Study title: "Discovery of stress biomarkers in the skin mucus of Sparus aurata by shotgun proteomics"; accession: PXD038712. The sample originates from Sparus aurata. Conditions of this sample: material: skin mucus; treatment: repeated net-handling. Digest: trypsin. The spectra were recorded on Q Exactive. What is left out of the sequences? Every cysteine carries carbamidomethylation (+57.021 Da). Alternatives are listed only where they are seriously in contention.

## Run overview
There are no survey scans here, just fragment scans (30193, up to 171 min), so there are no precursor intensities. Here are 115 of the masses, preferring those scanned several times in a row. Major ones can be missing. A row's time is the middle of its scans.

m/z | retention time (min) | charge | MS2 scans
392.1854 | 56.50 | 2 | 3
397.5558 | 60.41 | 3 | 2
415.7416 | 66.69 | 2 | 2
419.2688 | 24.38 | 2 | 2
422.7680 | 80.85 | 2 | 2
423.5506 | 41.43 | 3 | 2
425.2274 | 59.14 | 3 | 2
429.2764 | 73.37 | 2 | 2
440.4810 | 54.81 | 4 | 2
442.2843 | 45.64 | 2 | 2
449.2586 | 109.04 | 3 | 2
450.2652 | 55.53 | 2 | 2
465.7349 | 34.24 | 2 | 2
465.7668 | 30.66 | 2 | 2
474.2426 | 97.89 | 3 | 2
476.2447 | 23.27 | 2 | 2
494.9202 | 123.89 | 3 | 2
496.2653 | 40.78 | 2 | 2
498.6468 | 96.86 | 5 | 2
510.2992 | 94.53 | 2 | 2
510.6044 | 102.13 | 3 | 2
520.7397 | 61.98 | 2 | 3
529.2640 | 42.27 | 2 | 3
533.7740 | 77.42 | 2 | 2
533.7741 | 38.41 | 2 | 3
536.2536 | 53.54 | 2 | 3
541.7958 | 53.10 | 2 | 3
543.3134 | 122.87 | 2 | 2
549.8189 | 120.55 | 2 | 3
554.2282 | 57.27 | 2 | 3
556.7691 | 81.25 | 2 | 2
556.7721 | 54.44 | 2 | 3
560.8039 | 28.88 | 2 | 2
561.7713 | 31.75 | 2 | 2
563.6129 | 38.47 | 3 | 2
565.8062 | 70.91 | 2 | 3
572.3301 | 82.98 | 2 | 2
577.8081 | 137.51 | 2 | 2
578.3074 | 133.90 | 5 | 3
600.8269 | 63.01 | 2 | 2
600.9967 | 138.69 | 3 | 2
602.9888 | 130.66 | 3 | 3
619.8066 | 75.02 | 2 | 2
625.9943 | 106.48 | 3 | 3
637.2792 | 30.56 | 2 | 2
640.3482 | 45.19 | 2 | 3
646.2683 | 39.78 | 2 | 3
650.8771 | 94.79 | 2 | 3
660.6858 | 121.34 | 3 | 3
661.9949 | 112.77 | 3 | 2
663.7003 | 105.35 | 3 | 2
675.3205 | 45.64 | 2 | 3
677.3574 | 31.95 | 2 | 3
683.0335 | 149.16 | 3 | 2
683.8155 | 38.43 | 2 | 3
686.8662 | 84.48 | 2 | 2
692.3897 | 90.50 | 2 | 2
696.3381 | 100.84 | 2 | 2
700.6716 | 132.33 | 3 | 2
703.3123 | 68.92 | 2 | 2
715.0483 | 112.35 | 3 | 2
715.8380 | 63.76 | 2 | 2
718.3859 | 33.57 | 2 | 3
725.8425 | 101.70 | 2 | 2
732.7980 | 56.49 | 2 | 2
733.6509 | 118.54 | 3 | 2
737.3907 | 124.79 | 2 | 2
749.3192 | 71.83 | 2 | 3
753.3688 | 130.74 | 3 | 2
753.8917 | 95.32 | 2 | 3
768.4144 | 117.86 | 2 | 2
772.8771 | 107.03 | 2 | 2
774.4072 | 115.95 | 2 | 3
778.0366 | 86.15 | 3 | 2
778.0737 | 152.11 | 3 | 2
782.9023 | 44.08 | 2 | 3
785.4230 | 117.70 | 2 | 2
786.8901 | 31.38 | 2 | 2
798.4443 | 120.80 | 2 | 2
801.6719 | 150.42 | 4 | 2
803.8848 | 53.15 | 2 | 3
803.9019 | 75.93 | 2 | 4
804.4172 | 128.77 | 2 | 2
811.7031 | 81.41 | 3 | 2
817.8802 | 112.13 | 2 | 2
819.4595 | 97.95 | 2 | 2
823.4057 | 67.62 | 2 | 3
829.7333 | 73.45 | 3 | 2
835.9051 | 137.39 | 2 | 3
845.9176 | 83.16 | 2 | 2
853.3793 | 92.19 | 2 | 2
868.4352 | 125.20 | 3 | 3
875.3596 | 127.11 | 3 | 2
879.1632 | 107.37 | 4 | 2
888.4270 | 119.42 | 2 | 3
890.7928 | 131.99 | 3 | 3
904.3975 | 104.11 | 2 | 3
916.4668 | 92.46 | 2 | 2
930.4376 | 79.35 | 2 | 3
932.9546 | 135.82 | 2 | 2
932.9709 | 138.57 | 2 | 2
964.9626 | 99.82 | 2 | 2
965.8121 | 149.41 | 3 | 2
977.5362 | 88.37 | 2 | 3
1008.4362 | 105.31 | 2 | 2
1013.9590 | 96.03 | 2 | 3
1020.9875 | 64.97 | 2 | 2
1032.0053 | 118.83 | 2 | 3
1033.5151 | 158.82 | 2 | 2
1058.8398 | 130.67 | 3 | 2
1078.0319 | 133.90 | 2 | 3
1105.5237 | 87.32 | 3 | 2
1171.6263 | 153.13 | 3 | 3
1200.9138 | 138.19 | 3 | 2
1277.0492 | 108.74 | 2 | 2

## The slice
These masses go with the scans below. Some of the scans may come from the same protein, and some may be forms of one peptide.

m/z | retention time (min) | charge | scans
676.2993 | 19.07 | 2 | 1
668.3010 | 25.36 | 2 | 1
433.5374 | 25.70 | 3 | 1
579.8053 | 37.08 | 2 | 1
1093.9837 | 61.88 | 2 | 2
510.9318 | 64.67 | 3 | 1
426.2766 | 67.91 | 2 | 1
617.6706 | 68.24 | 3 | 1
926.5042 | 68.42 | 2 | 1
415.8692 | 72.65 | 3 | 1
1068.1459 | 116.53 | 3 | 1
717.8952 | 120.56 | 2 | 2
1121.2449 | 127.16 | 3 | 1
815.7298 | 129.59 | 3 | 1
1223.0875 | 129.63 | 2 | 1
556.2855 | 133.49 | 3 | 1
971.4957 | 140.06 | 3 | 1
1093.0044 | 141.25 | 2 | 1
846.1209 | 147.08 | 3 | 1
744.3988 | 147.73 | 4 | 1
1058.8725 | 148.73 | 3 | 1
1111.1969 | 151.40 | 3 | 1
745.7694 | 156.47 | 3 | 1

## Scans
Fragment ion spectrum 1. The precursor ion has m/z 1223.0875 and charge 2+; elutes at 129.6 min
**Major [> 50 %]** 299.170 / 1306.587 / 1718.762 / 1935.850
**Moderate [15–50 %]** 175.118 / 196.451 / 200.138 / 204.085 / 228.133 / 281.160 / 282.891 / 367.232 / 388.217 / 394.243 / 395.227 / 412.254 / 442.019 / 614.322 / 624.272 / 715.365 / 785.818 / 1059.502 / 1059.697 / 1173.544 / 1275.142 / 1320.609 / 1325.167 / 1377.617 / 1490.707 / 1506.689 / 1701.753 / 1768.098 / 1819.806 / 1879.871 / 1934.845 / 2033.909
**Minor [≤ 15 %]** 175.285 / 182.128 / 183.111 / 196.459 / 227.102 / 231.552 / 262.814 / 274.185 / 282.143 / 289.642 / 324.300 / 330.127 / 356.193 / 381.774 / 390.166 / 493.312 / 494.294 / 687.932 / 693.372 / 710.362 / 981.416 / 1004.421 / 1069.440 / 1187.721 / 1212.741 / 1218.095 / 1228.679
Proposed peptide: QVALVDTPDWFNSEQTPNEVR
Match probability: 99%
Source protein: Uncharacterized LOC115588455 (LOC115588455, A0A671TVD5)
Assigned peaks:
m/z 175.12: y1 +R
m/z 274.19: y2 +V
m/z 614.32: y5 +PNE
m/z 715.37: y6 +T
m/z 1059.50: y9 +SEQ
m/z 1173.54: y10 +N
m/z 1320.61: y11 +F
m/z 1506.69: y12 +W
m/z 1718.76: y14 +PD
m/z 1819.81: y15 +T
m/z 1934.85: y16 +D
m/z 2033.91: y17 +V
m/z 228.13: b2 +QV
m/z 299.17: b3 +A
m/z 412.25: b4 +L
m/z 1701.75: y14-NH3
m/z 281.16: b3-H2O
m/z 282.14: b3-NH3
m/z 394.24: b4-H2O
m/z 395.23: b4-NH3
m/z 493.31: b5-H2O
m/z 494.29: b5-NH3
m/z 710.36: b7-NH3
m/z 200.14: a2
m/z 1935.85: y16 iso1

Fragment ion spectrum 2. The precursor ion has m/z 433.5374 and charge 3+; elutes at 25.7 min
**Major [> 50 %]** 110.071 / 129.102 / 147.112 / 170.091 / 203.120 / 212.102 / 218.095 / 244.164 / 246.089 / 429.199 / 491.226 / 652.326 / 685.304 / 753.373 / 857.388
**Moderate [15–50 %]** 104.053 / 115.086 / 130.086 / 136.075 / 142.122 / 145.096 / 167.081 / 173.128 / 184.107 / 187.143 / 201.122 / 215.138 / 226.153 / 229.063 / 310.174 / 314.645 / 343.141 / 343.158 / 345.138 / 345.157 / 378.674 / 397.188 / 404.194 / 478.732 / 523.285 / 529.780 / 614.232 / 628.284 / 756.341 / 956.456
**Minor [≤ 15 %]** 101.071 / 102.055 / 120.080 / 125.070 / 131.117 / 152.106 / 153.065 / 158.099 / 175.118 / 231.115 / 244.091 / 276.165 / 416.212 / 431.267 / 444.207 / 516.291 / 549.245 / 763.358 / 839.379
Proposed peptide: PNMVTAGHSCPK
Match probability: 90%
Source protein: Fructose-bisphosphate aldolase (ALDOA, A0A671VEZ0)
Assigned peaks:
m/z 147.11: y1 +K
m/z 244.16: y2 +P
m/z 404.19: y3 +C
m/z 491.23: y4 +S
m/z 628.28: y5 +H
m/z 314.65: y5++
m/z 685.30: y6 +G
m/z 343.16: y6++
m/z 756.34: y7 +A
m/z 378.67: y7++
m/z 857.39: y8 +T
m/z 429.20: y8++
m/z 956.46: y9 +V
m/z 478.73: y9++
m/z 212.10: b2 +PN
m/z 343.14: b3 +M
m/z 129.10: y1-H2O
m/z 130.09: y1-NH3
m/z 226.15: y2-H2O
m/z 839.38: y8-H2O
m/z 184.11: a2
m/z 173.13: int(VT-CO)
m/z 201.12: int(VT)
m/z 203.12: int(MV-CO)
m/z 218.10: int(NM-CO)
m/z 231.12: int(MV)
m/z 246.09: int(NM)
m/z 345.16: int(NMV)
m/z 104.05: imm. M
m/z 110.07: imm. H

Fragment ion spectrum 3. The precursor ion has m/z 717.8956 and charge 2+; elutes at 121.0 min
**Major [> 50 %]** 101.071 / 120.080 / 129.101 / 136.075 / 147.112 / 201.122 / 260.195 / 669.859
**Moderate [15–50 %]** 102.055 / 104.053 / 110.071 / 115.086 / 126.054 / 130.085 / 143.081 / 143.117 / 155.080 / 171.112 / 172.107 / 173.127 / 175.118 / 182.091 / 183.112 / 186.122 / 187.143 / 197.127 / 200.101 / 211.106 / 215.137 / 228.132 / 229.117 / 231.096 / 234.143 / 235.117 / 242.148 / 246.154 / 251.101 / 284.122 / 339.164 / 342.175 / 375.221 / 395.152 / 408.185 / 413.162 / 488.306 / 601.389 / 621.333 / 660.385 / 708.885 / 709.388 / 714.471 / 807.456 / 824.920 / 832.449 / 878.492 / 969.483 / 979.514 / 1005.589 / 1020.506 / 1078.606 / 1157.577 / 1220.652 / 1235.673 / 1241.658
Proposed peptide: EVQSLAFIDVVSK
Match probability: 98%
Source protein: Rap1 GTPase-GDP dissociation stimulator 1 (RAP1GDS1, A0A671UIR1)
Assigned peaks:
m/z 147.11: y1 +K
m/z 234.14: y2 +S
m/z 660.39: y6
m/z 807.46: y7 +F
m/z 878.49: y8 +A
m/z 1078.61: y10 +SL
m/z 229.12: b2 +EV
m/z 129.10: y1-H2O
m/z 130.09: y1-NH3
m/z 211.11: b2-H2O
m/z 339.16: b3-H2O
m/z 102.06: a1
m/z 201.12: a2
m/z 708.89: prec-H2O++
m/z 101.07: imm. Q
m/z 120.08: imm. F
m/z 709.39: prec-H2O++ iso1
Likely co-fragmented peptide: QATEYQILLDIK/2 at m/z 717.90, with b2 200.10, y2 260.20, y3 375.22, y4 488.31, y5 601.39, y6 714.47, y8 1005.59, y10 1235.67

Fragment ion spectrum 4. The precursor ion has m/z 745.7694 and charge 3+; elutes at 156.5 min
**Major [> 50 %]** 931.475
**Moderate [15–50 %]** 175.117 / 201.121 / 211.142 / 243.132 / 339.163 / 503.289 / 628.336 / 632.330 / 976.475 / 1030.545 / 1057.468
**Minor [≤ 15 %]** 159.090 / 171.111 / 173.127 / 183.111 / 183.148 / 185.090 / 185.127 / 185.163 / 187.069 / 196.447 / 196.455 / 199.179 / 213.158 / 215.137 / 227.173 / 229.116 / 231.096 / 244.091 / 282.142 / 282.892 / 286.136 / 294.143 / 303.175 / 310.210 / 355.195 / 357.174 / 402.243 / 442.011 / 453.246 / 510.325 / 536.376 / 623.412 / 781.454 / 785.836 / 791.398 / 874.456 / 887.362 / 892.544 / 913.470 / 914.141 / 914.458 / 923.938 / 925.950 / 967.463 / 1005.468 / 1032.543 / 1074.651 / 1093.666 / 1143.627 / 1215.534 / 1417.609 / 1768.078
Proposed peptide: LSPLVLLLDGALVGELETVQR
Match probability: 99%
Source protein: Protein phosphatase 1, regulatory subunit 13 like (ppp1r13l, A0A671XLK4)
Assigned peaks:
m/z 175.12: y1 +R
m/z 303.18: y2 +Q
m/z 402.24: y3 +V
m/z 503.29: y4 +T
m/z 632.33: y5 +E
m/z 874.46: y7 +EL
m/z 931.48: y8 +G
m/z 1030.55: y9 +V
m/z 1143.63: y10 +L
m/z 201.12: b2 +LS
m/z 510.33: b5 +PLV
m/z 623.41: b6 +L
m/z 913.47: y8-H2O
m/z 914.46: y8-NH3
m/z 183.11: b2-H2O
m/z 1074.65: b11-H2O
m/z 173.13: a2
m/z 183.15: int(PL-CO)
m/z 185.09: int(SP)
m/z 185.13: int(AL)
m/z 185.16: int(LV-CO)
m/z 187.07: int(GE)
m/z 199.18: int(LL-CO)
m/z 211.14: int(PL)
m/z 213.16: int(LV)
m/z 215.14: int(EL-CO)
m/z 227.17: int(LL)
m/z 229.12: int(LD)
m/z 231.10: int(ET)
m/z 243.13: int(EL)
m/z 244.09: int(DGA)
m/z 286.14: int(LDG)
m/z 310.21: int(PLV)
m/z 357.17: int(LDGA)
m/z 536.38: int(PLVLL)

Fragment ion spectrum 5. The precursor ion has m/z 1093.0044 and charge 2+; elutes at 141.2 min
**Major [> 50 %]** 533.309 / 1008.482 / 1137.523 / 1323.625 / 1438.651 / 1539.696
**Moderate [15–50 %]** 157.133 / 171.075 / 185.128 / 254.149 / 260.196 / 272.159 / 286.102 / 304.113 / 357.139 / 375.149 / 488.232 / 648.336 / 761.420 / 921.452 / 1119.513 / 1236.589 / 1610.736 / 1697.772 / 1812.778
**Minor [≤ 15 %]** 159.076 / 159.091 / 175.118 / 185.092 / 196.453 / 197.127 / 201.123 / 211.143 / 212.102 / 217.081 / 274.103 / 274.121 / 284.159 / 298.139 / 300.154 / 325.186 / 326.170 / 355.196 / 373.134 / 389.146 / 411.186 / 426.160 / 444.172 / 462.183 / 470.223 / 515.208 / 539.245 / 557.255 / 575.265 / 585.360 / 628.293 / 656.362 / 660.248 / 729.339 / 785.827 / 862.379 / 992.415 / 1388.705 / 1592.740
Proposed peptide: LASTDSATDSVESCLDCLLK
Match probability: 99%
Source protein: Rap1 GTPase-GDP dissociation stimulator 1 (RAP1GDS1, A0A671UIR1)
Assigned peaks:
m/z 260.20: y2 +LK
m/z 533.31: y4 +CL
m/z 648.34: y5 +D
m/z 761.42: y6 +L
m/z 921.45: y7 +C
m/z 1008.48: y8 +S
m/z 1137.52: y9 +E
m/z 1236.59: y10 +V
m/z 1323.63: y11 +S
m/z 1438.65: y12 +D
m/z 1539.70: y13 +T
m/z 1610.74: y14 +A
m/z 1697.77: y15 +S
m/z 1812.78: y16 +D
m/z 185.13: b2 +LA
m/z 272.16: b3 +S
m/z 488.23: b5 +TD
m/z 575.27: b6 +S
m/z 862.38: b9 +ATD
m/z 1119.51: y9-H2O
m/z 254.15: b3-H2O
m/z 355.20: b4-H2O
m/z 470.22: b5-H2O
m/z 557.26: b6-H2O
m/z 628.29: b7-H2O
m/z 729.34: b8-H2O
m/z 157.13: a2
m/z 159.08: int(AS)
m/z 217.08: int(TD)
m/z 274.10: int(DSA)
m/z 274.12: int(CL)
m/z 286.10: int(STD-H2O)
m/z 304.11: int(STD)
m/z 375.15: int(ASTD)
m/z 389.15: int(CLD)

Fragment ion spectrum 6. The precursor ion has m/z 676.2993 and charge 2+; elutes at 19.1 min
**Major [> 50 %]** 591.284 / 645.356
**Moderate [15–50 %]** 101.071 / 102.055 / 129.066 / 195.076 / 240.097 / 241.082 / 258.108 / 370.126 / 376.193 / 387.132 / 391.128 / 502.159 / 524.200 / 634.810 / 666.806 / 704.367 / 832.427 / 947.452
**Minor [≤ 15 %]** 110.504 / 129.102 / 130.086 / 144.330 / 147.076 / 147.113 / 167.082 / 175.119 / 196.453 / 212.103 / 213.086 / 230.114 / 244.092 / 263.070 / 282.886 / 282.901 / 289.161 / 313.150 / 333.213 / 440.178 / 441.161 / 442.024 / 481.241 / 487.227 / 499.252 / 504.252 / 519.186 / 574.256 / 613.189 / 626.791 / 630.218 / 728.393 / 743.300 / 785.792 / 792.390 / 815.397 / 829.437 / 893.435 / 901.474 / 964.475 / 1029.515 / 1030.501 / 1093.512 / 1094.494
Proposed peptide: EQM(ox)DQISQSNR
Match probability: 99%
Source protein: Exocyst complex component 1 (EXOC1, A0A671TT04)
Assigned peaks:
m/z 175.12: y1 +R
m/z 289.16: y2 +N
m/z 376.19: y3 +S
m/z 504.25: y4 +Q
m/z 591.28: y5 +S
m/z 704.37: y6 +I
m/z 832.43: y7 +Q
m/z 947.45: y8 +D
m/z 1094.49: y9 +M(ox)
m/z 258.11: b2 +EQ
m/z 487.23: y4-NH3
m/z 574.26: y5-NH3
m/z 815.40: y7-NH3
m/z 240.10: b2-H2O
m/z 241.08: b2-NH3
m/z 387.13: b3-H2O
m/z 502.16: b4-H2O
m/z 630.22: b5-H2O
m/z 743.30: b6-H2O
m/z 102.06: a1
m/z 230.11: a2
m/z 244.09: int(DQ)
m/z 263.07: int(M(ox)D)
m/z 391.13: int(QM(ox)D)
m/z 519.19: int(QM(ox)DQ)
m/z 101.07: imm. Q
Likely co-fragmented peptide: QEEATM(ox)PSQSVK/2 at m/z 675.81, with y1 147.11, y3 333.21, y6 645.36, y7 792.39, y8 893.44, y9 964.48, y10 1093.51

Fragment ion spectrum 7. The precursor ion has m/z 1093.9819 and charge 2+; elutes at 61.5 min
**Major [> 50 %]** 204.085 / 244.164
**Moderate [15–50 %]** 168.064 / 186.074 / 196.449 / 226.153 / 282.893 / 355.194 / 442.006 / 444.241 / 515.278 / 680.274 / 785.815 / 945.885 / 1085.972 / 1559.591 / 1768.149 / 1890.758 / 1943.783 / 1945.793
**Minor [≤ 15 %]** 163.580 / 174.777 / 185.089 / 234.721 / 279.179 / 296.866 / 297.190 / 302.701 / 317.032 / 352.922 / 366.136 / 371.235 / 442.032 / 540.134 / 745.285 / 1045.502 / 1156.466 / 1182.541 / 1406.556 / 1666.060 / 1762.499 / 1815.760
Proposed peptide: KPAPEEEMDDCDAALAAEPK
Match probability: 85%
Source protein: Eukaryotic translation elongation factor 1 gamma (EEF1G, A0A671VTB7)
Assigned peaks:
m/z 244.16: y2 +PK
m/z 444.24: y4 +AE
m/z 515.28: y5 +A
m/z 1890.76: y17
m/z 945.89: y17++
m/z 226.15: b2 +KP
m/z 297.19: b3 +A
m/z 1559.59: b14
m/z 1943.78: b18
m/z 355.19: y3-H2O
m/z 279.18: b3-H2O

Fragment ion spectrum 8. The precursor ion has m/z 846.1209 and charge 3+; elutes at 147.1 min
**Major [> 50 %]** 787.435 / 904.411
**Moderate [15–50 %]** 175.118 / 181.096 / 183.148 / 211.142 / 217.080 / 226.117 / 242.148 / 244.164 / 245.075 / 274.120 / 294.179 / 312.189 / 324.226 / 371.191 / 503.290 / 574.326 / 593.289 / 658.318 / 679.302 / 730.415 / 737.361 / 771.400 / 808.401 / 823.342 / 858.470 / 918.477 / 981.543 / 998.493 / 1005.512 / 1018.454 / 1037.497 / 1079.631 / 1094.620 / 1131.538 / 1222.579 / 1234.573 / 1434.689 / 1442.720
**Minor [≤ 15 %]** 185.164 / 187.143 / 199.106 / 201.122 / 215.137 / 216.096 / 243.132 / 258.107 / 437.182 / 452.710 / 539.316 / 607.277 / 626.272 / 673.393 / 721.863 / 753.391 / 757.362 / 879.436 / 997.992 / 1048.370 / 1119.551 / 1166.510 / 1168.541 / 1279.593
Proposed peptide: IQEMGVLPLLPTLLNPQSSCTPK
Match probability: 99%
Source protein: Rap1 GTPase-GDP dissociation stimulator 1 (RAP1GDS1, A0A671UIR1)
Assigned peaks:
m/z 244.16: y2 +PK
m/z 679.30: y6
m/z 904.41: y8 +PQ
m/z 452.71: y8++
m/z 1018.45: y9 +N
m/z 1131.54: y10 +L
m/z 1442.72: y13 +PTL
m/z 721.86: y13++
m/z 242.15: b2 +IQ
m/z 371.19: b3 +E
m/z 658.32: b6 +MGV
m/z 771.40: b7 +L
m/z 981.54: b9 +PL
m/z 1094.62: b10 +L
m/z 753.39: b7-H2O
m/z 294.18: int(LPT-H2O)
m/z 312.19: int(LPT)
m/z 324.23: int(LPL)
m/z 539.32: int(PTLLN)

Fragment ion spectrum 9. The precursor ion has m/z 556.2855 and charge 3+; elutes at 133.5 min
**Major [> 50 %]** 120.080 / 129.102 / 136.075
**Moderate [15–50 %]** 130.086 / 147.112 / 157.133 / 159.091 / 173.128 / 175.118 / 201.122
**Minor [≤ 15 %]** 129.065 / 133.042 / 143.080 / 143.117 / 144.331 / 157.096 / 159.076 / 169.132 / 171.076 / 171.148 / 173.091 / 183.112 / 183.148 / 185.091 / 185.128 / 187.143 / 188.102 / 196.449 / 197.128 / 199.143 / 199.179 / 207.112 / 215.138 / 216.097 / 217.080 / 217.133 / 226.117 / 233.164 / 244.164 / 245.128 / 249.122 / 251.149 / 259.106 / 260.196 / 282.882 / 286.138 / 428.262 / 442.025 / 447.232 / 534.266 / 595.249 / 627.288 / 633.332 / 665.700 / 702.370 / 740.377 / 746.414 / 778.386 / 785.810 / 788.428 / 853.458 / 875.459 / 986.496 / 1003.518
Proposed peptide: NTFSTLQELVSHYK
Match probability: 99%
Source protein: Tyrosine-protein kinase (HCK, A0A671V2Q6)
Assigned peaks:
m/z 147.11: y1 +K
m/z 447.23: y3 +HY
m/z 534.27: y4 +S
m/z 633.33: y5 +V
m/z 746.41: y6 +L
m/z 875.46: y7 +E
m/z 1003.52: y8 +Q
m/z 216.10: b2 +NT
m/z 129.10: y1-H2O
m/z 130.09: y1-NH3
m/z 986.50: y8-NH3
m/z 188.10: a2
m/z 120.08: imm. F
m/z 136.08: imm. Y

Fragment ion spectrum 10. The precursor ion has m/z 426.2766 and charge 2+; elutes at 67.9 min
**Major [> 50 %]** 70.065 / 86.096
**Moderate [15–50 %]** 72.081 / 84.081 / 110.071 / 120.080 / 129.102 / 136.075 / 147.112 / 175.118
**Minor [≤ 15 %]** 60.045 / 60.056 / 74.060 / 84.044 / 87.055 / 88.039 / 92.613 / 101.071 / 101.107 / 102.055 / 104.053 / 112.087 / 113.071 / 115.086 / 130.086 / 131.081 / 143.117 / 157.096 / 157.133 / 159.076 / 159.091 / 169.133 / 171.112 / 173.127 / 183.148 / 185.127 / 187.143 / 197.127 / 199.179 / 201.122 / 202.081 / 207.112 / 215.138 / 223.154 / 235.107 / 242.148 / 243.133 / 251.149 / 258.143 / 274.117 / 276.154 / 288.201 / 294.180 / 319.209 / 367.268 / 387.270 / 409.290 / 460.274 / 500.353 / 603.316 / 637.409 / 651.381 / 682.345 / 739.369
Proposed peptide: TIHVLLR
Match probability: 75%
Source protein: Prostaglandin E synthase 3 like (ptges3l, A0A671U1R2), if the peptide is right
Assigned peaks:
m/z 175.12: y1 +R
m/z 288.20: y2 +L
m/z 500.35: y4 +VL
m/z 637.41: y5 +H
m/z 319.21: y5++
m/z 215.14: b2 +TI
m/z 197.13: b2-H2O
m/z 74.06: a1
m/z 187.14: a2
m/z 72.08: imm. V
m/z 86.10: imm. L/I
m/z 110.07: imm. H
m/z 112.09: imm. R-NH3

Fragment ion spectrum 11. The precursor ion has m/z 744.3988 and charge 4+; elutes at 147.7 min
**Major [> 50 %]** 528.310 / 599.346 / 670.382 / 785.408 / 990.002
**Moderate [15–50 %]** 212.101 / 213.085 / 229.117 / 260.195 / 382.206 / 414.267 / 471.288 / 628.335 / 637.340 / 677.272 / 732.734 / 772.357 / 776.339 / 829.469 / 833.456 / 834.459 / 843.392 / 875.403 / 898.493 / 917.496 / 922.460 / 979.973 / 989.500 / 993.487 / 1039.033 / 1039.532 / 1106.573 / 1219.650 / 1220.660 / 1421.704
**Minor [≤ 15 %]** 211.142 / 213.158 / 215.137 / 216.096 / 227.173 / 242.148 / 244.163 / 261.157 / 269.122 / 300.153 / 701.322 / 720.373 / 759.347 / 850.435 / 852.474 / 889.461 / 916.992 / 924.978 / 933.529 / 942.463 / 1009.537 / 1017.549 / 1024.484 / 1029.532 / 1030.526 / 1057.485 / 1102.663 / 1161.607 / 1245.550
Proposed peptide: GVQGAHGLLCLLSDKIDAEVLDAAGPNLK
Match probability: 99%
Source protein: Glyoxylate reductase/hydroxypyruvate reductase (GRHPR, A0A671WYR7)
Assigned peaks:
m/z 260.20: y2 +LK
m/z 471.29: y4 +PN
m/z 528.31: y5 +G
m/z 599.35: y6 +A
m/z 670.38: y7 +A
m/z 785.41: y8 +D
m/z 898.49: y9 +L
m/z 720.37: b8
m/z 833.46: b9 +L
m/z 993.49: b10 +C
m/z 1106.57: b11 +L
m/z 1219.65: b12 +L
m/z 1421.70: b14 +SD
m/z 889.46: b17++ +KID
m/z 924.98: b18++ +A
m/z 989.50: b19++ +E
m/z 1039.03: b20++ +V
m/z 1030.53: b20-NH3++
m/z 269.12: int(GPN)
m/z 300.15: int(IDA)
m/z 382.21: int(GPNL)
m/z 990.00: b19++ iso1
m/z 1039.53: b20++ iso1
m/z 1220.66: b12 iso1

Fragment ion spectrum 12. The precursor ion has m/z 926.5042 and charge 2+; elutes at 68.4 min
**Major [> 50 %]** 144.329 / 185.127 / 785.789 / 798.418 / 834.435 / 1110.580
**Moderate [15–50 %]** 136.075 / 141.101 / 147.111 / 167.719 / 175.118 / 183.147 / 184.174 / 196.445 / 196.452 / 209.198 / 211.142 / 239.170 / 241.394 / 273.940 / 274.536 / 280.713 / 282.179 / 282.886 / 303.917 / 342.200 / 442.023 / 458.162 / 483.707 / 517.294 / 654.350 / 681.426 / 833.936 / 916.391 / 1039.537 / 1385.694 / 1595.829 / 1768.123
Proposed peptide: LAAPLSSTAGSQIHQEIK via the M+1 peak
Match probability: 90%
Source protein: Lymphocyte antigen 75 (LY75, A0A671XYD7)
Assigned peaks:
m/z 147.11: y1 +K
m/z 517.29: y4 +QEI
m/z 654.35: y5 +H
m/z 1039.54: y9
m/z 1110.58: y10 +A
m/z 1385.69: y13 +SST
m/z 1595.83: y15 +PL
m/z 798.42: y15++
m/z 833.94: y16++ +A
m/z 185.13: b2 +LA
m/z 282.18: int(APL)
m/z 834.44: y16++ iso1

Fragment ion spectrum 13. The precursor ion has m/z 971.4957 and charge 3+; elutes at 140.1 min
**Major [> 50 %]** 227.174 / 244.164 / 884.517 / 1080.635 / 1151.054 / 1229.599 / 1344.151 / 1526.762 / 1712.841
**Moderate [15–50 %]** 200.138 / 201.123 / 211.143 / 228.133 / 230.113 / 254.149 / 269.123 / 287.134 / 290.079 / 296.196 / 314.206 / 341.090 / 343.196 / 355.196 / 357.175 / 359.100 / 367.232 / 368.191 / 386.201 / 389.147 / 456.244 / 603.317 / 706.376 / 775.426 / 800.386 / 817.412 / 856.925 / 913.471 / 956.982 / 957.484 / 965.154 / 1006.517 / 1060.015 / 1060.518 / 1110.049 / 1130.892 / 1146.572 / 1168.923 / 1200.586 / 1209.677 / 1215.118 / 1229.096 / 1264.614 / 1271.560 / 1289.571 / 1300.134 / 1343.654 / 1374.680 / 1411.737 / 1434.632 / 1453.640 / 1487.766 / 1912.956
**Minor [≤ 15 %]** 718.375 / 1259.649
Proposed peptide: ILSAAGVCEVSLWDSDEPVPREELLK
Match probability: 99%
Source protein: Glyoxylate reductase/hydroxypyruvate reductase (GRHPR, A0A671WYR7)
Assigned peaks:
m/z 884.52: y7
m/z 1080.64: y9 +PV
m/z 1209.68: y10 +E
m/z 1411.74: y12 +SD
m/z 706.38: y12++
m/z 1526.76: y13 +D
m/z 1712.84: y14 +W
m/z 856.93: y14++
m/z 913.47: y15++ +L
m/z 1912.96: y16 +S
m/z 956.98: y16++
m/z 1006.52: y17++ +V
m/z 1151.05: y19++ +CE
m/z 1200.59: y20++ +V
m/z 1229.10: y21++ +G
m/z 1264.61: y22++ +A
m/z 1300.13: y23++ +A
m/z 1343.65: y24++ +S
m/z 227.17: b2 +IL
m/z 314.21: b3 +S
m/z 296.20: b3-H2O
m/z 367.23: b4-H2O
m/z 1374.68: b25-H2O++
m/z 201.12: int(LS)
m/z 228.13: int(AGV)
m/z 230.11: int(SAA)
m/z 287.13: int(SAAG)
m/z 290.08: int(CE)
m/z 343.20: int(LSAA)
m/z 389.15: int(VCE)
m/z 957.48: y16++ iso1
m/z 1229.60: y21++ iso1
m/z 1344.15: y24++ iso1

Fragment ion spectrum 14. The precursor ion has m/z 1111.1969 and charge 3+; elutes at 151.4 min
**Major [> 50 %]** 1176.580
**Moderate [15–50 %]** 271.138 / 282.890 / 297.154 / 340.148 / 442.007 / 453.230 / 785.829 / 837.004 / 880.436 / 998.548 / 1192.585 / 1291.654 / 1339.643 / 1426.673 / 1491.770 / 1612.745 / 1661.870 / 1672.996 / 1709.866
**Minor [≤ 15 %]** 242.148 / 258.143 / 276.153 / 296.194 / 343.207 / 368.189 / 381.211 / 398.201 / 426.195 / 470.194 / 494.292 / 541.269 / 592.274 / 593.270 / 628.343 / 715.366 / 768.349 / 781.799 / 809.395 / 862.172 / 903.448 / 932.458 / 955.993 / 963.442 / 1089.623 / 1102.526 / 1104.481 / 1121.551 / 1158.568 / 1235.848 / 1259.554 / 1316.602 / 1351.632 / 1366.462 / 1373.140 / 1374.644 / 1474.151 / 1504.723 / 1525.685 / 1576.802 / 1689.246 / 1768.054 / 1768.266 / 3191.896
Proposed peptide: GVEEAMGVENSGVLYALWSYPAQAADELSFK
Match probability: 90%
Source protein: Protein phosphatase 1, regulatory subunit 13 like (ppp1r13l, A0A671XLK4)
Assigned peaks:
m/z 381.21: y3 +SFK
m/z 494.29: y4 +L
m/z 809.40: y7 +ADE
m/z 880.44: y8 +A
m/z 1176.58: y11 +PAQ
m/z 1339.64: y12 +Y
m/z 1426.67: y13 +S
m/z 1612.75: y14 +W
m/z 1158.57: y21++
m/z 1259.55: b13
m/z 258.14: a3
m/z 271.14: int(AQA)
m/z 297.15: int(PAQ)
m/z 368.19: int(PAQA)

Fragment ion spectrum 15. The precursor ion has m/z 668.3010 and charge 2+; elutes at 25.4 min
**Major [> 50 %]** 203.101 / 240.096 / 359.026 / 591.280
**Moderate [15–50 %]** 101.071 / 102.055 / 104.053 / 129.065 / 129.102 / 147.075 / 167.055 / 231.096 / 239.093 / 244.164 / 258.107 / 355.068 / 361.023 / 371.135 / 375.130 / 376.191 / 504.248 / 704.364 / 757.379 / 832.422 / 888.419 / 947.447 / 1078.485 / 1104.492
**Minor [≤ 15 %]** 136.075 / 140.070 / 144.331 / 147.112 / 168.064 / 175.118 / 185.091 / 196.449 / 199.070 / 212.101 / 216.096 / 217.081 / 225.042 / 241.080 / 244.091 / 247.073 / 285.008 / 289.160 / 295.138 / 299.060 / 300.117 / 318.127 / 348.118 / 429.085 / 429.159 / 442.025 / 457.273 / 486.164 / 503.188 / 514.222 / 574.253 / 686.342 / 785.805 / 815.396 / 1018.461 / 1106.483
Relative to scan 6, this peptide measures about 16.00 Da lighter. Recurring here: scan 6's y1, y2, y3, y4, y5, y6, y7 and y8. Moved by the same mass: that scan's y9 to 1078.49.
Proposed peptide: EQMDQISQSNR
Match probability: 99%
Source protein: Exocyst complex component 1 (EXOC1, A0A671TT04)
Assigned peaks:
m/z 175.12: y1 +R
m/z 289.16: y2 +N
m/z 376.19: y3 +S
m/z 504.25: y4 +Q
m/z 591.28: y5 +S
m/z 704.36: y6 +I
m/z 832.42: y7 +Q
m/z 947.45: y8 +D
m/z 1078.49: y9 +M
m/z 258.11: b2 +EQ
m/z 574.25: y5-NH3
m/z 815.40: y7-NH3
m/z 240.10: b2-H2O
m/z 241.08: b2-NH3
m/z 371.14: b3-H2O
m/z 486.16: b4-H2O
m/z 102.06: a1
m/z 375.13: int(QMD)
m/z 503.19: int(QMDQ)
m/z 101.07: imm. Q
m/z 104.05: imm. M

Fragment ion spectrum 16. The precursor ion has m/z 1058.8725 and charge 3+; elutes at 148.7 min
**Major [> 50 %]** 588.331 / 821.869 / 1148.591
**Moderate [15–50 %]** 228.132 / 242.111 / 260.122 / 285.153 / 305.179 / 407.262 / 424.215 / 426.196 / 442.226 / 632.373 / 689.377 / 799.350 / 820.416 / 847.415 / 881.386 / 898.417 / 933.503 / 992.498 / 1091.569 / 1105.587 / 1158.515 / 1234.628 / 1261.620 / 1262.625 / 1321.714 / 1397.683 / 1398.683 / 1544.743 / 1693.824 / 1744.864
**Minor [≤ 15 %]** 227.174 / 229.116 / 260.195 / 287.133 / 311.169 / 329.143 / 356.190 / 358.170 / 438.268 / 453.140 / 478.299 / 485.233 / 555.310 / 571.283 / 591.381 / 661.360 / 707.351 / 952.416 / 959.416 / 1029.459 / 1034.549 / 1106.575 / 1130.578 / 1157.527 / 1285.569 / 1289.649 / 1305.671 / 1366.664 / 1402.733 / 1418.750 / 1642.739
Proposed peptide: NLGAEAQDVMQQATNAILRGGTIMTPSVSAK via the M+2 peak
Match probability: 80%
Alternatives: NLGAEAQDVMQQATN(deam)AILRGGTIMTPSVSAK via the M+1 peak (confidence 15%)
Deamidation and a 13C precursor both add about 1 Da.
Source protein: Probable ATP-dependent RNA helicase DDX46 (DDX46, A0A671Y5G7)
Assigned peaks (first sequence):
m/z 305.18: y3 +SAK
m/z 588.33: y6 +PSV
m/z 689.38: y7 +T
m/z 820.42: y8 +M
m/z 933.50: y9 +I
m/z 1034.55: y10 +T
m/z 1091.57: y11 +G
m/z 1148.59: y12 +G
m/z 228.13: b2 +NL
m/z 285.15: b3 +G
m/z 356.19: b4 +A
m/z 485.23: b5 +E
m/z 799.35: b8 +AQD
m/z 898.42: b9 +V
m/z 1029.46: b10 +M
m/z 1157.53: b11 +Q
m/z 1285.57: b12 +Q
m/z 1642.74: b16
m/z 1130.58: y12-H2O
m/z 881.39: b9-NH3
m/z 287.13: int(ATN)
m/z 329.14: int(EAQ)
m/z 358.17: int(ATNA)
m/z 442.23: int(PSVSA)

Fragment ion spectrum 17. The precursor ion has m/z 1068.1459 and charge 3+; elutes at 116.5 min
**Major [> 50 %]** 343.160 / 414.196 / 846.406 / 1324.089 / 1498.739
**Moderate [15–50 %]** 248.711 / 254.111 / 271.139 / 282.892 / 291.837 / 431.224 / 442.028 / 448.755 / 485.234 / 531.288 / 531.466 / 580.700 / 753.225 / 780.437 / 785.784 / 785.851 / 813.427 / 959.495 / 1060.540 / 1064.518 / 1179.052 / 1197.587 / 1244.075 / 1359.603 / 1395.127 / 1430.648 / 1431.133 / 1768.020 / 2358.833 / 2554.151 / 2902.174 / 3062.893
Proposed peptide: unidentified

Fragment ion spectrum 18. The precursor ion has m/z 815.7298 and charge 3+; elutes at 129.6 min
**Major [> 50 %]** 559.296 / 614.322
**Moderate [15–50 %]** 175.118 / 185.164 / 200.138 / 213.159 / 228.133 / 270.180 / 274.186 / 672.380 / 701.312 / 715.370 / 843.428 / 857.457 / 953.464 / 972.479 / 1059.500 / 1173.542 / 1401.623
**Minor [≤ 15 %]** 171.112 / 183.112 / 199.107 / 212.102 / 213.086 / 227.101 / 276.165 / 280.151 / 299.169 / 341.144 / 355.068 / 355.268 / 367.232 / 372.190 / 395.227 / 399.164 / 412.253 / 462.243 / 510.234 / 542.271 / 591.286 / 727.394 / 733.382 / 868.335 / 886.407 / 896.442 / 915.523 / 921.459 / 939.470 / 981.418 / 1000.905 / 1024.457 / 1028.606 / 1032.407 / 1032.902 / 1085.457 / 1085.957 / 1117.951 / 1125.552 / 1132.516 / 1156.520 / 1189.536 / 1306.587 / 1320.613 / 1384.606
The same neutral mass as scan 1, at another charge and at about the same time. Recurring here: that scan's b4, y1, y2, y5, y6, y9, y10 and y11.
Proposed peptide: QVALVDTPDWFNSEQTPNEVR
Match probability: 99%
Source protein: Uncharacterized LOC115588455 (LOC115588455, A0A671TVD5)
Assigned peaks:
m/z 175.12: y1 +R
m/z 274.19: y2 +V
m/z 614.32: y5 +PNE
m/z 715.37: y6 +T
m/z 843.43: y7 +Q
m/z 1059.50: y9 +SE
m/z 1173.54: y10 +N
m/z 1320.61: y11 +F
m/z 228.13: b2 +QV
m/z 299.17: b3 +A
m/z 412.25: b4 +L
m/z 727.39: b7 +VDT
m/z 939.47: b9 +PD
m/z 1125.55: b10 +W
m/z 1156.52: y10-NH3
m/z 395.23: b4-NH3
m/z 921.46: b9-H2O
m/z 200.14: a2
m/z 341.14: int(PNE)
m/z 399.16: int(PDW)

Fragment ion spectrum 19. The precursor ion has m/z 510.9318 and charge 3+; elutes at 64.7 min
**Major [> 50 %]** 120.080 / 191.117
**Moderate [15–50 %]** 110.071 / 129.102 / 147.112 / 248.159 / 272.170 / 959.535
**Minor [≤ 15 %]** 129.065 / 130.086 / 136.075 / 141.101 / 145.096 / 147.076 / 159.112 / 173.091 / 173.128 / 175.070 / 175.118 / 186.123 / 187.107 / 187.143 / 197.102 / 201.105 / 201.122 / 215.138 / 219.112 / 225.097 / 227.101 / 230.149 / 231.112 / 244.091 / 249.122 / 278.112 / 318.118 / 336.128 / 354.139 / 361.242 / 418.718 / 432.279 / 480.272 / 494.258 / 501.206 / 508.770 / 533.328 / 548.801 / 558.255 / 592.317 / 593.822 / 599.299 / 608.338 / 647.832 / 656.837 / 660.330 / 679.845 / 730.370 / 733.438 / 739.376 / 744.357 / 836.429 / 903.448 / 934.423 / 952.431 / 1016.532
Proposed peptide: AFESHPESLTAITK
Match probability: 99%
Source protein: Uncharacterized LOC115588455 (LOC115588455, A0A671TVD5)
Assigned peaks:
m/z 147.11: y1 +K
m/z 248.16: y2 +T
m/z 361.24: y3 +I
m/z 432.28: y4 +A
m/z 533.33: y5 +T
m/z 733.44: y7 +SL
m/z 959.54: y9 +PE
m/z 480.27: y9++
m/z 548.80: y10++ +H
m/z 592.32: y11++ +S
m/z 656.84: y12++ +E
m/z 730.37: y13++ +F
m/z 219.11: b2 +AF
m/z 129.10: y1-H2O
m/z 130.09: y1-NH3
m/z 230.15: y2-H2O
m/z 647.83: y12-H2O++
m/z 191.12: a2
m/z 145.10: int(TA-CO)
m/z 173.09: int(TA)
m/z 173.13: int(SL-CO)
m/z 187.14: int(LT-CO)
m/z 197.10: int(SH-CO)
m/z 201.12: int(SL)
m/z 215.14: int(LT)
m/z 225.10: int(SH)
m/z 227.10: int(PE)
m/z 336.13: int(ESH-H2O)
m/z 354.14: int(ESH)
m/z 501.21: int(FESH)
m/z 599.30: int(PESLTA)
m/z 110.07: imm. H
m/z 120.08: imm. F

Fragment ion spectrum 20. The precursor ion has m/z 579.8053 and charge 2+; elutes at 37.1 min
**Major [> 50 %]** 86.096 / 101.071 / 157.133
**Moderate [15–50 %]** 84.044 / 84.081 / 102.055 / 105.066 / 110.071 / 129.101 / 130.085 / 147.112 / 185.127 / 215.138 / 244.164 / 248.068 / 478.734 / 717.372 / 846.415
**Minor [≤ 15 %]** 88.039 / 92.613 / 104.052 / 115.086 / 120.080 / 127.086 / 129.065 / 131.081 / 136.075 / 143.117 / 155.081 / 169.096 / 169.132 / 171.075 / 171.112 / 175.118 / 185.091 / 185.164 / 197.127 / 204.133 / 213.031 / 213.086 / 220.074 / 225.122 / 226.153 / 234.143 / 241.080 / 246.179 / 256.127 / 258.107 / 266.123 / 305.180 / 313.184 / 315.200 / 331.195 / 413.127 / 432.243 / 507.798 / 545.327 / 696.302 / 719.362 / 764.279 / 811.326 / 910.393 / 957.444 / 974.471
Proposed peptide: ALQEGDLTSPK
Match probability: 99%
Source protein: Exocyst complex component 1 (EXOC1, A0A671TT04)
Assigned peaks:
m/z 147.11: y1 +K
m/z 244.16: y2 +P
m/z 331.20: y3 +S
m/z 432.24: y4 +T
m/z 545.33: y5 +L
m/z 717.37: y7 +GD
m/z 846.42: y8 +E
m/z 974.47: y9 +Q
m/z 185.13: b2 +AL
m/z 313.18: b3 +Q
m/z 129.10: y1-H2O
m/z 130.09: y1-NH3
m/z 226.15: y2-H2O
m/z 957.44: y9-NH3
m/z 478.73: y9-H2O++
m/z 157.13: a2
m/z 84.04: imm. E-H2O
m/z 84.08: imm. K-NH3
m/z 86.10: imm. L/I
m/z 88.04: imm. D
m/z 101.07: imm. Q
m/z 102.06: imm. E

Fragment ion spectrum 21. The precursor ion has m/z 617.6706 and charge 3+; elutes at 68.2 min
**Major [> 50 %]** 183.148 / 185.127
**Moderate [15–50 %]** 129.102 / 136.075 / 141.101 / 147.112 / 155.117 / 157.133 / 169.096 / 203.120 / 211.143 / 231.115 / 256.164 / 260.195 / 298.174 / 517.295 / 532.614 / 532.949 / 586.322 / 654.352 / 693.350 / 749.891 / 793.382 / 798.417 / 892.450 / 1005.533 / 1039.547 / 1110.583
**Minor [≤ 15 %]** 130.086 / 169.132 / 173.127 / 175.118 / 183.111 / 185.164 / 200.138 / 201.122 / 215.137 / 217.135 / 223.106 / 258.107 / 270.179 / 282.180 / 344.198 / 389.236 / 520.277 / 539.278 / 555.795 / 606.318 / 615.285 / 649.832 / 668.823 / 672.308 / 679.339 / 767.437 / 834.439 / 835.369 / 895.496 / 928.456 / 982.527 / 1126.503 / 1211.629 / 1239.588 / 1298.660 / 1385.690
Proposed peptide: LAAPLSSTAGSQIHQEIK
Match probability: 99%
Source protein: Lymphocyte antigen 75 (LY75, A0A671XYD7)
Assigned peaks:
m/z 147.11: y1 +K
m/z 260.20: y2 +I
m/z 389.24: y3 +E
m/z 517.30: y4 +Q
m/z 654.35: y5 +H
m/z 767.44: y6 +I
m/z 895.50: y7 +Q
m/z 982.53: y8 +S
m/z 1039.55: y9 +G
m/z 520.28: y9++
m/z 1110.58: y10 +A
m/z 555.80: y10++
m/z 1211.63: y11 +T
m/z 606.32: y11++
m/z 1298.66: y12 +S
m/z 649.83: y12++
m/z 1385.69: y13 +S
m/z 693.35: y13++
m/z 749.89: y14++ +L
m/z 798.42: y15++ +P
m/z 532.61: y15+++
m/z 185.13: b2 +LA
m/z 256.16: b3 +A
m/z 129.10: y1-H2O
m/z 130.09: y1-NH3
m/z 157.13: a2
m/z 141.10: int(AP-CO)
m/z 169.10: int(AP)
m/z 173.13: int(LS-CO)
m/z 183.11: int(LS-H2O)
m/z 183.15: int(PL-CO)
m/z 201.12: int(LS)
m/z 211.14: int(PL)
m/z 258.11: int(QE)
m/z 282.18: int(APL)
m/z 298.17: int(PLS)
m/z 532.95: y15+++ iso1
Likely co-fragmented peptide: GVLMYGPPGCGK/2 at m/z 618.30, with b3 270.18, y6 615.29, y7 672.31, y8 835.37

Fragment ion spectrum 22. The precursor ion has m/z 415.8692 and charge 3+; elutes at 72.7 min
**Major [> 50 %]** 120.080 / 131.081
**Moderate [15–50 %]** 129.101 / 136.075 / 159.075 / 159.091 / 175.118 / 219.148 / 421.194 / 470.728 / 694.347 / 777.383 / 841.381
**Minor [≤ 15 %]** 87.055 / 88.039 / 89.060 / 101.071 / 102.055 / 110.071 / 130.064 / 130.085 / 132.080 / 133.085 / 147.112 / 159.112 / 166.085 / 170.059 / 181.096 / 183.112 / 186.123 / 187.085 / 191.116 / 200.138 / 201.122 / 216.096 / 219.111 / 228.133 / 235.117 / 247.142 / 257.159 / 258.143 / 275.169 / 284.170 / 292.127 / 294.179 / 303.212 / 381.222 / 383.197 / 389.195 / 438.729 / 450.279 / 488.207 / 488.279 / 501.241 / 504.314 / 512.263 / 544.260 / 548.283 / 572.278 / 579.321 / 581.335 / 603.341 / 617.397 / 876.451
Proposed peptide: SAFVM(ox)DEFKR
Match probability: 99%
Source protein: Eukaryotic translation elongation factor 1 gamma (EEF1G, A0A671VTB7)
Assigned peaks:
m/z 175.12: y1 +R
m/z 303.21: y2 +K
m/z 450.28: y3 +F
m/z 579.32: y4 +E
m/z 694.35: y5 +D
m/z 841.38: y6 +M(ox)
m/z 421.19: y6++
m/z 470.73: y7++ +V
m/z 544.26: y8++ +F
m/z 159.08: b2 +SA
m/z 777.38: y6-CH4SO
m/z 389.20: y6-CH4SO++
m/z 876.45: y7-CH4SO
m/z 438.73: y7-CH4SO++
m/z 512.26: y8-CH4SO++
m/z 131.08: a2
m/z 191.12: int(AF-CO)
m/z 219.11: int(AF)
m/z 219.15: int(FV-CO)
m/z 247.14: int(FV)
m/z 88.04: imm. D
m/z 102.06: imm. E
m/z 120.08: imm. F

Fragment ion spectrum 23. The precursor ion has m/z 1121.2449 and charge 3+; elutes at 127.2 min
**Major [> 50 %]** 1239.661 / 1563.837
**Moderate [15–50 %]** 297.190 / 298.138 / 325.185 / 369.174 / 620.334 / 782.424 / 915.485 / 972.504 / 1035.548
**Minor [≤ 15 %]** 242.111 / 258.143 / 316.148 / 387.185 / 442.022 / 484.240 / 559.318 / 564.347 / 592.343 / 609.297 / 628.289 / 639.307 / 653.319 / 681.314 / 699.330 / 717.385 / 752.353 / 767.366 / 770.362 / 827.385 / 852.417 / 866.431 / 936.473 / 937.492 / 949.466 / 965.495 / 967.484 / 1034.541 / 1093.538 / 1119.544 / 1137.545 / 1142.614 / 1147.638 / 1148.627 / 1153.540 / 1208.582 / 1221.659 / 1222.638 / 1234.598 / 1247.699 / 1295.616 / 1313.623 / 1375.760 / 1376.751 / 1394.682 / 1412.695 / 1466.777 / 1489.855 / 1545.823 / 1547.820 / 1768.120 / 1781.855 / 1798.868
Proposed peptide: DLSAPGSAAGPAGTVTSTASVPGGLPGLGPTSAGNIQK
Match probability: 90%
Source protein: Probable ATP-dependent RNA helicase DDX46 (DDX46, A0A671Y5G7)
Assigned peaks:
m/z 559.32: y5
m/z 717.39: y7 +SA
m/z 915.49: y9 +PT
m/z 972.50: y10 +G
m/z 1142.61: y12 +GL
m/z 1239.66: y13 +P
m/z 620.33: y13++
m/z 1466.78: y16 +GGL
m/z 1563.84: y17 +P
m/z 782.42: y17++
m/z 316.15: b3 +DLS
m/z 387.19: b4 +A
m/z 484.24: b5 +P
m/z 628.29: b7 +GS
m/z 699.33: b8 +A
m/z 770.36: b9 +A
m/z 827.39: b10 +G
m/z 1153.54: b14
m/z 1798.87: b21
m/z 258.14: y2-NH3
m/z 1221.66: y13-H2O
m/z 1222.64: y13-NH3
m/z 1545.82: y17-H2O
m/z 298.14: b3-H2O
m/z 369.17: b4-H2O
m/z 681.31: b8-H2O
m/z 752.35: b9-H2O
m/z 1234.60: b15-H2O
m/z 242.11: int(PGS)
m/z 325.19: int(PGGL)

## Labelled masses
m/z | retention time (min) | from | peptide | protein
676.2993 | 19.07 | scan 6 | EQM(ox)DQISQSNR | EXOC1
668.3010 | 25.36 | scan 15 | EQMDQISQSNR | EXOC1
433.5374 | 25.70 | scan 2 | PNMVTAGHSCPK | ALDOA
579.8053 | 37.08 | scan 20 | ALQEGDLTSPK | EXOC1
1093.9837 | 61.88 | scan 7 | KPAPEEEMDDCDAALAAEPK | EEF1G
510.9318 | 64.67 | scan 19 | AFESHPESLTAITK | Uncharacterized LOC115588455 (A0A671TVD5)
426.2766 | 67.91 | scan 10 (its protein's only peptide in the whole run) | TIHVLLR (uncertain) | ptges3l, if the peptide is right (rests on one peptide)
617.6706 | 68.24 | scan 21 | LAAPLSSTAGSQIHQEIK | LY75
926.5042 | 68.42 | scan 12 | LAAPLSSTAGSQIHQEIK via the M+1 peak | LY75
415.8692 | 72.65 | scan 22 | SAFVM(ox)DEFKR | EEF1G
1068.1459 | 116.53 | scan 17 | not assigned | -
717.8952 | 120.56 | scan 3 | EVQSLAFIDVVSK | RAP1GDS1
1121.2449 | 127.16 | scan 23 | DLSAPGSAAGPAGTVTSTASVPGGLPGLGPTSAGNIQK | DDX46
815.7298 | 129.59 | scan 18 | QVALVDTPDWFNSEQTPNEVR | Uncharacterized LOC115588455 (A0A671TVD5)
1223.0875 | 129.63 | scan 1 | QVALVDTPDWFNSEQTPNEVR | Uncharacterized LOC115588455 (A0A671TVD5)
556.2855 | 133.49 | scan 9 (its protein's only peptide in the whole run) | NTFSTLQELVSHYK | HCK (rests on one peptide)
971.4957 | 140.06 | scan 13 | ILSAAGVCEVSLWDSDEPVPREELLK | GRHPR
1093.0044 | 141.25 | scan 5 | LASTDSATDSVESCLDCLLK | RAP1GDS1
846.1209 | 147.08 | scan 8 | IQEMGVLPLLPTLLNPQSSCTPK | RAP1GDS1
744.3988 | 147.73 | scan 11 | GVQGAHGLLCLLSDKIDAEVLDAAGPNLK | GRHPR
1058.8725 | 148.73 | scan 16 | NLGAEAQDVMQQATNAILRGGTIMTPSVSAK via the M+2 peak (uncertain) | DDX46
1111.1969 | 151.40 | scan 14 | GVEEAMGVENSGVLYALWSYPAQAADELSFK | ppp1r13l
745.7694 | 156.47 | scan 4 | LSPLVLLLDGALVGELETVQR | ppp1r13l

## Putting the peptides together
- Scans 1, 18 and 19: 2 peptides of Uncharacterized LOC115588455 (LOC115588455, A0A671TVD5). These scans cover residues 421-434 and 447-467 of its 977 residues.
- Scans 3, 5 and 8: 3 peptides of Rap1 GTPase-GDP dissociation stimulator 1 (RAP1GDS1, A0A671UIR1). These scans cover residues 13-32, 45-67 and 571-583 of its 607 residues.
- Scans 4 and 14: 2 peptides of Protein phosphatase 1, regulatory subunit 13 like (ppp1r13l, A0A671XLK4). These scans cover residues 596-616 and 721-751 of its 796 residues.
- Scans 6, 15 and 20: 2 peptides of Exocyst complex component 1 (EXOC1, A0A671TT04). These scans cover residues 253-263 and 295-305 of its 929 residues.
- Scans 7 and 22: 2 peptides of Eukaryotic translation elongation factor 1 gamma (EEF1G, A0A671VTB7). These scans cover residues 259-278 and 289-298 of its 432 residues.
- Scans 11 and 13: 2 peptides of Glyoxylate reductase/hydroxypyruvate reductase (GRHPR, A0A671WYR7). These scans cover residues 24-78 of its 329 residues.
- Scans 16 and 23: 2 peptides of Probable ATP-dependent RNA helicase DDX46 (DDX46, A0A671Y5G7). These scans cover residues 842-879 and 895-925 of its 1151 residues.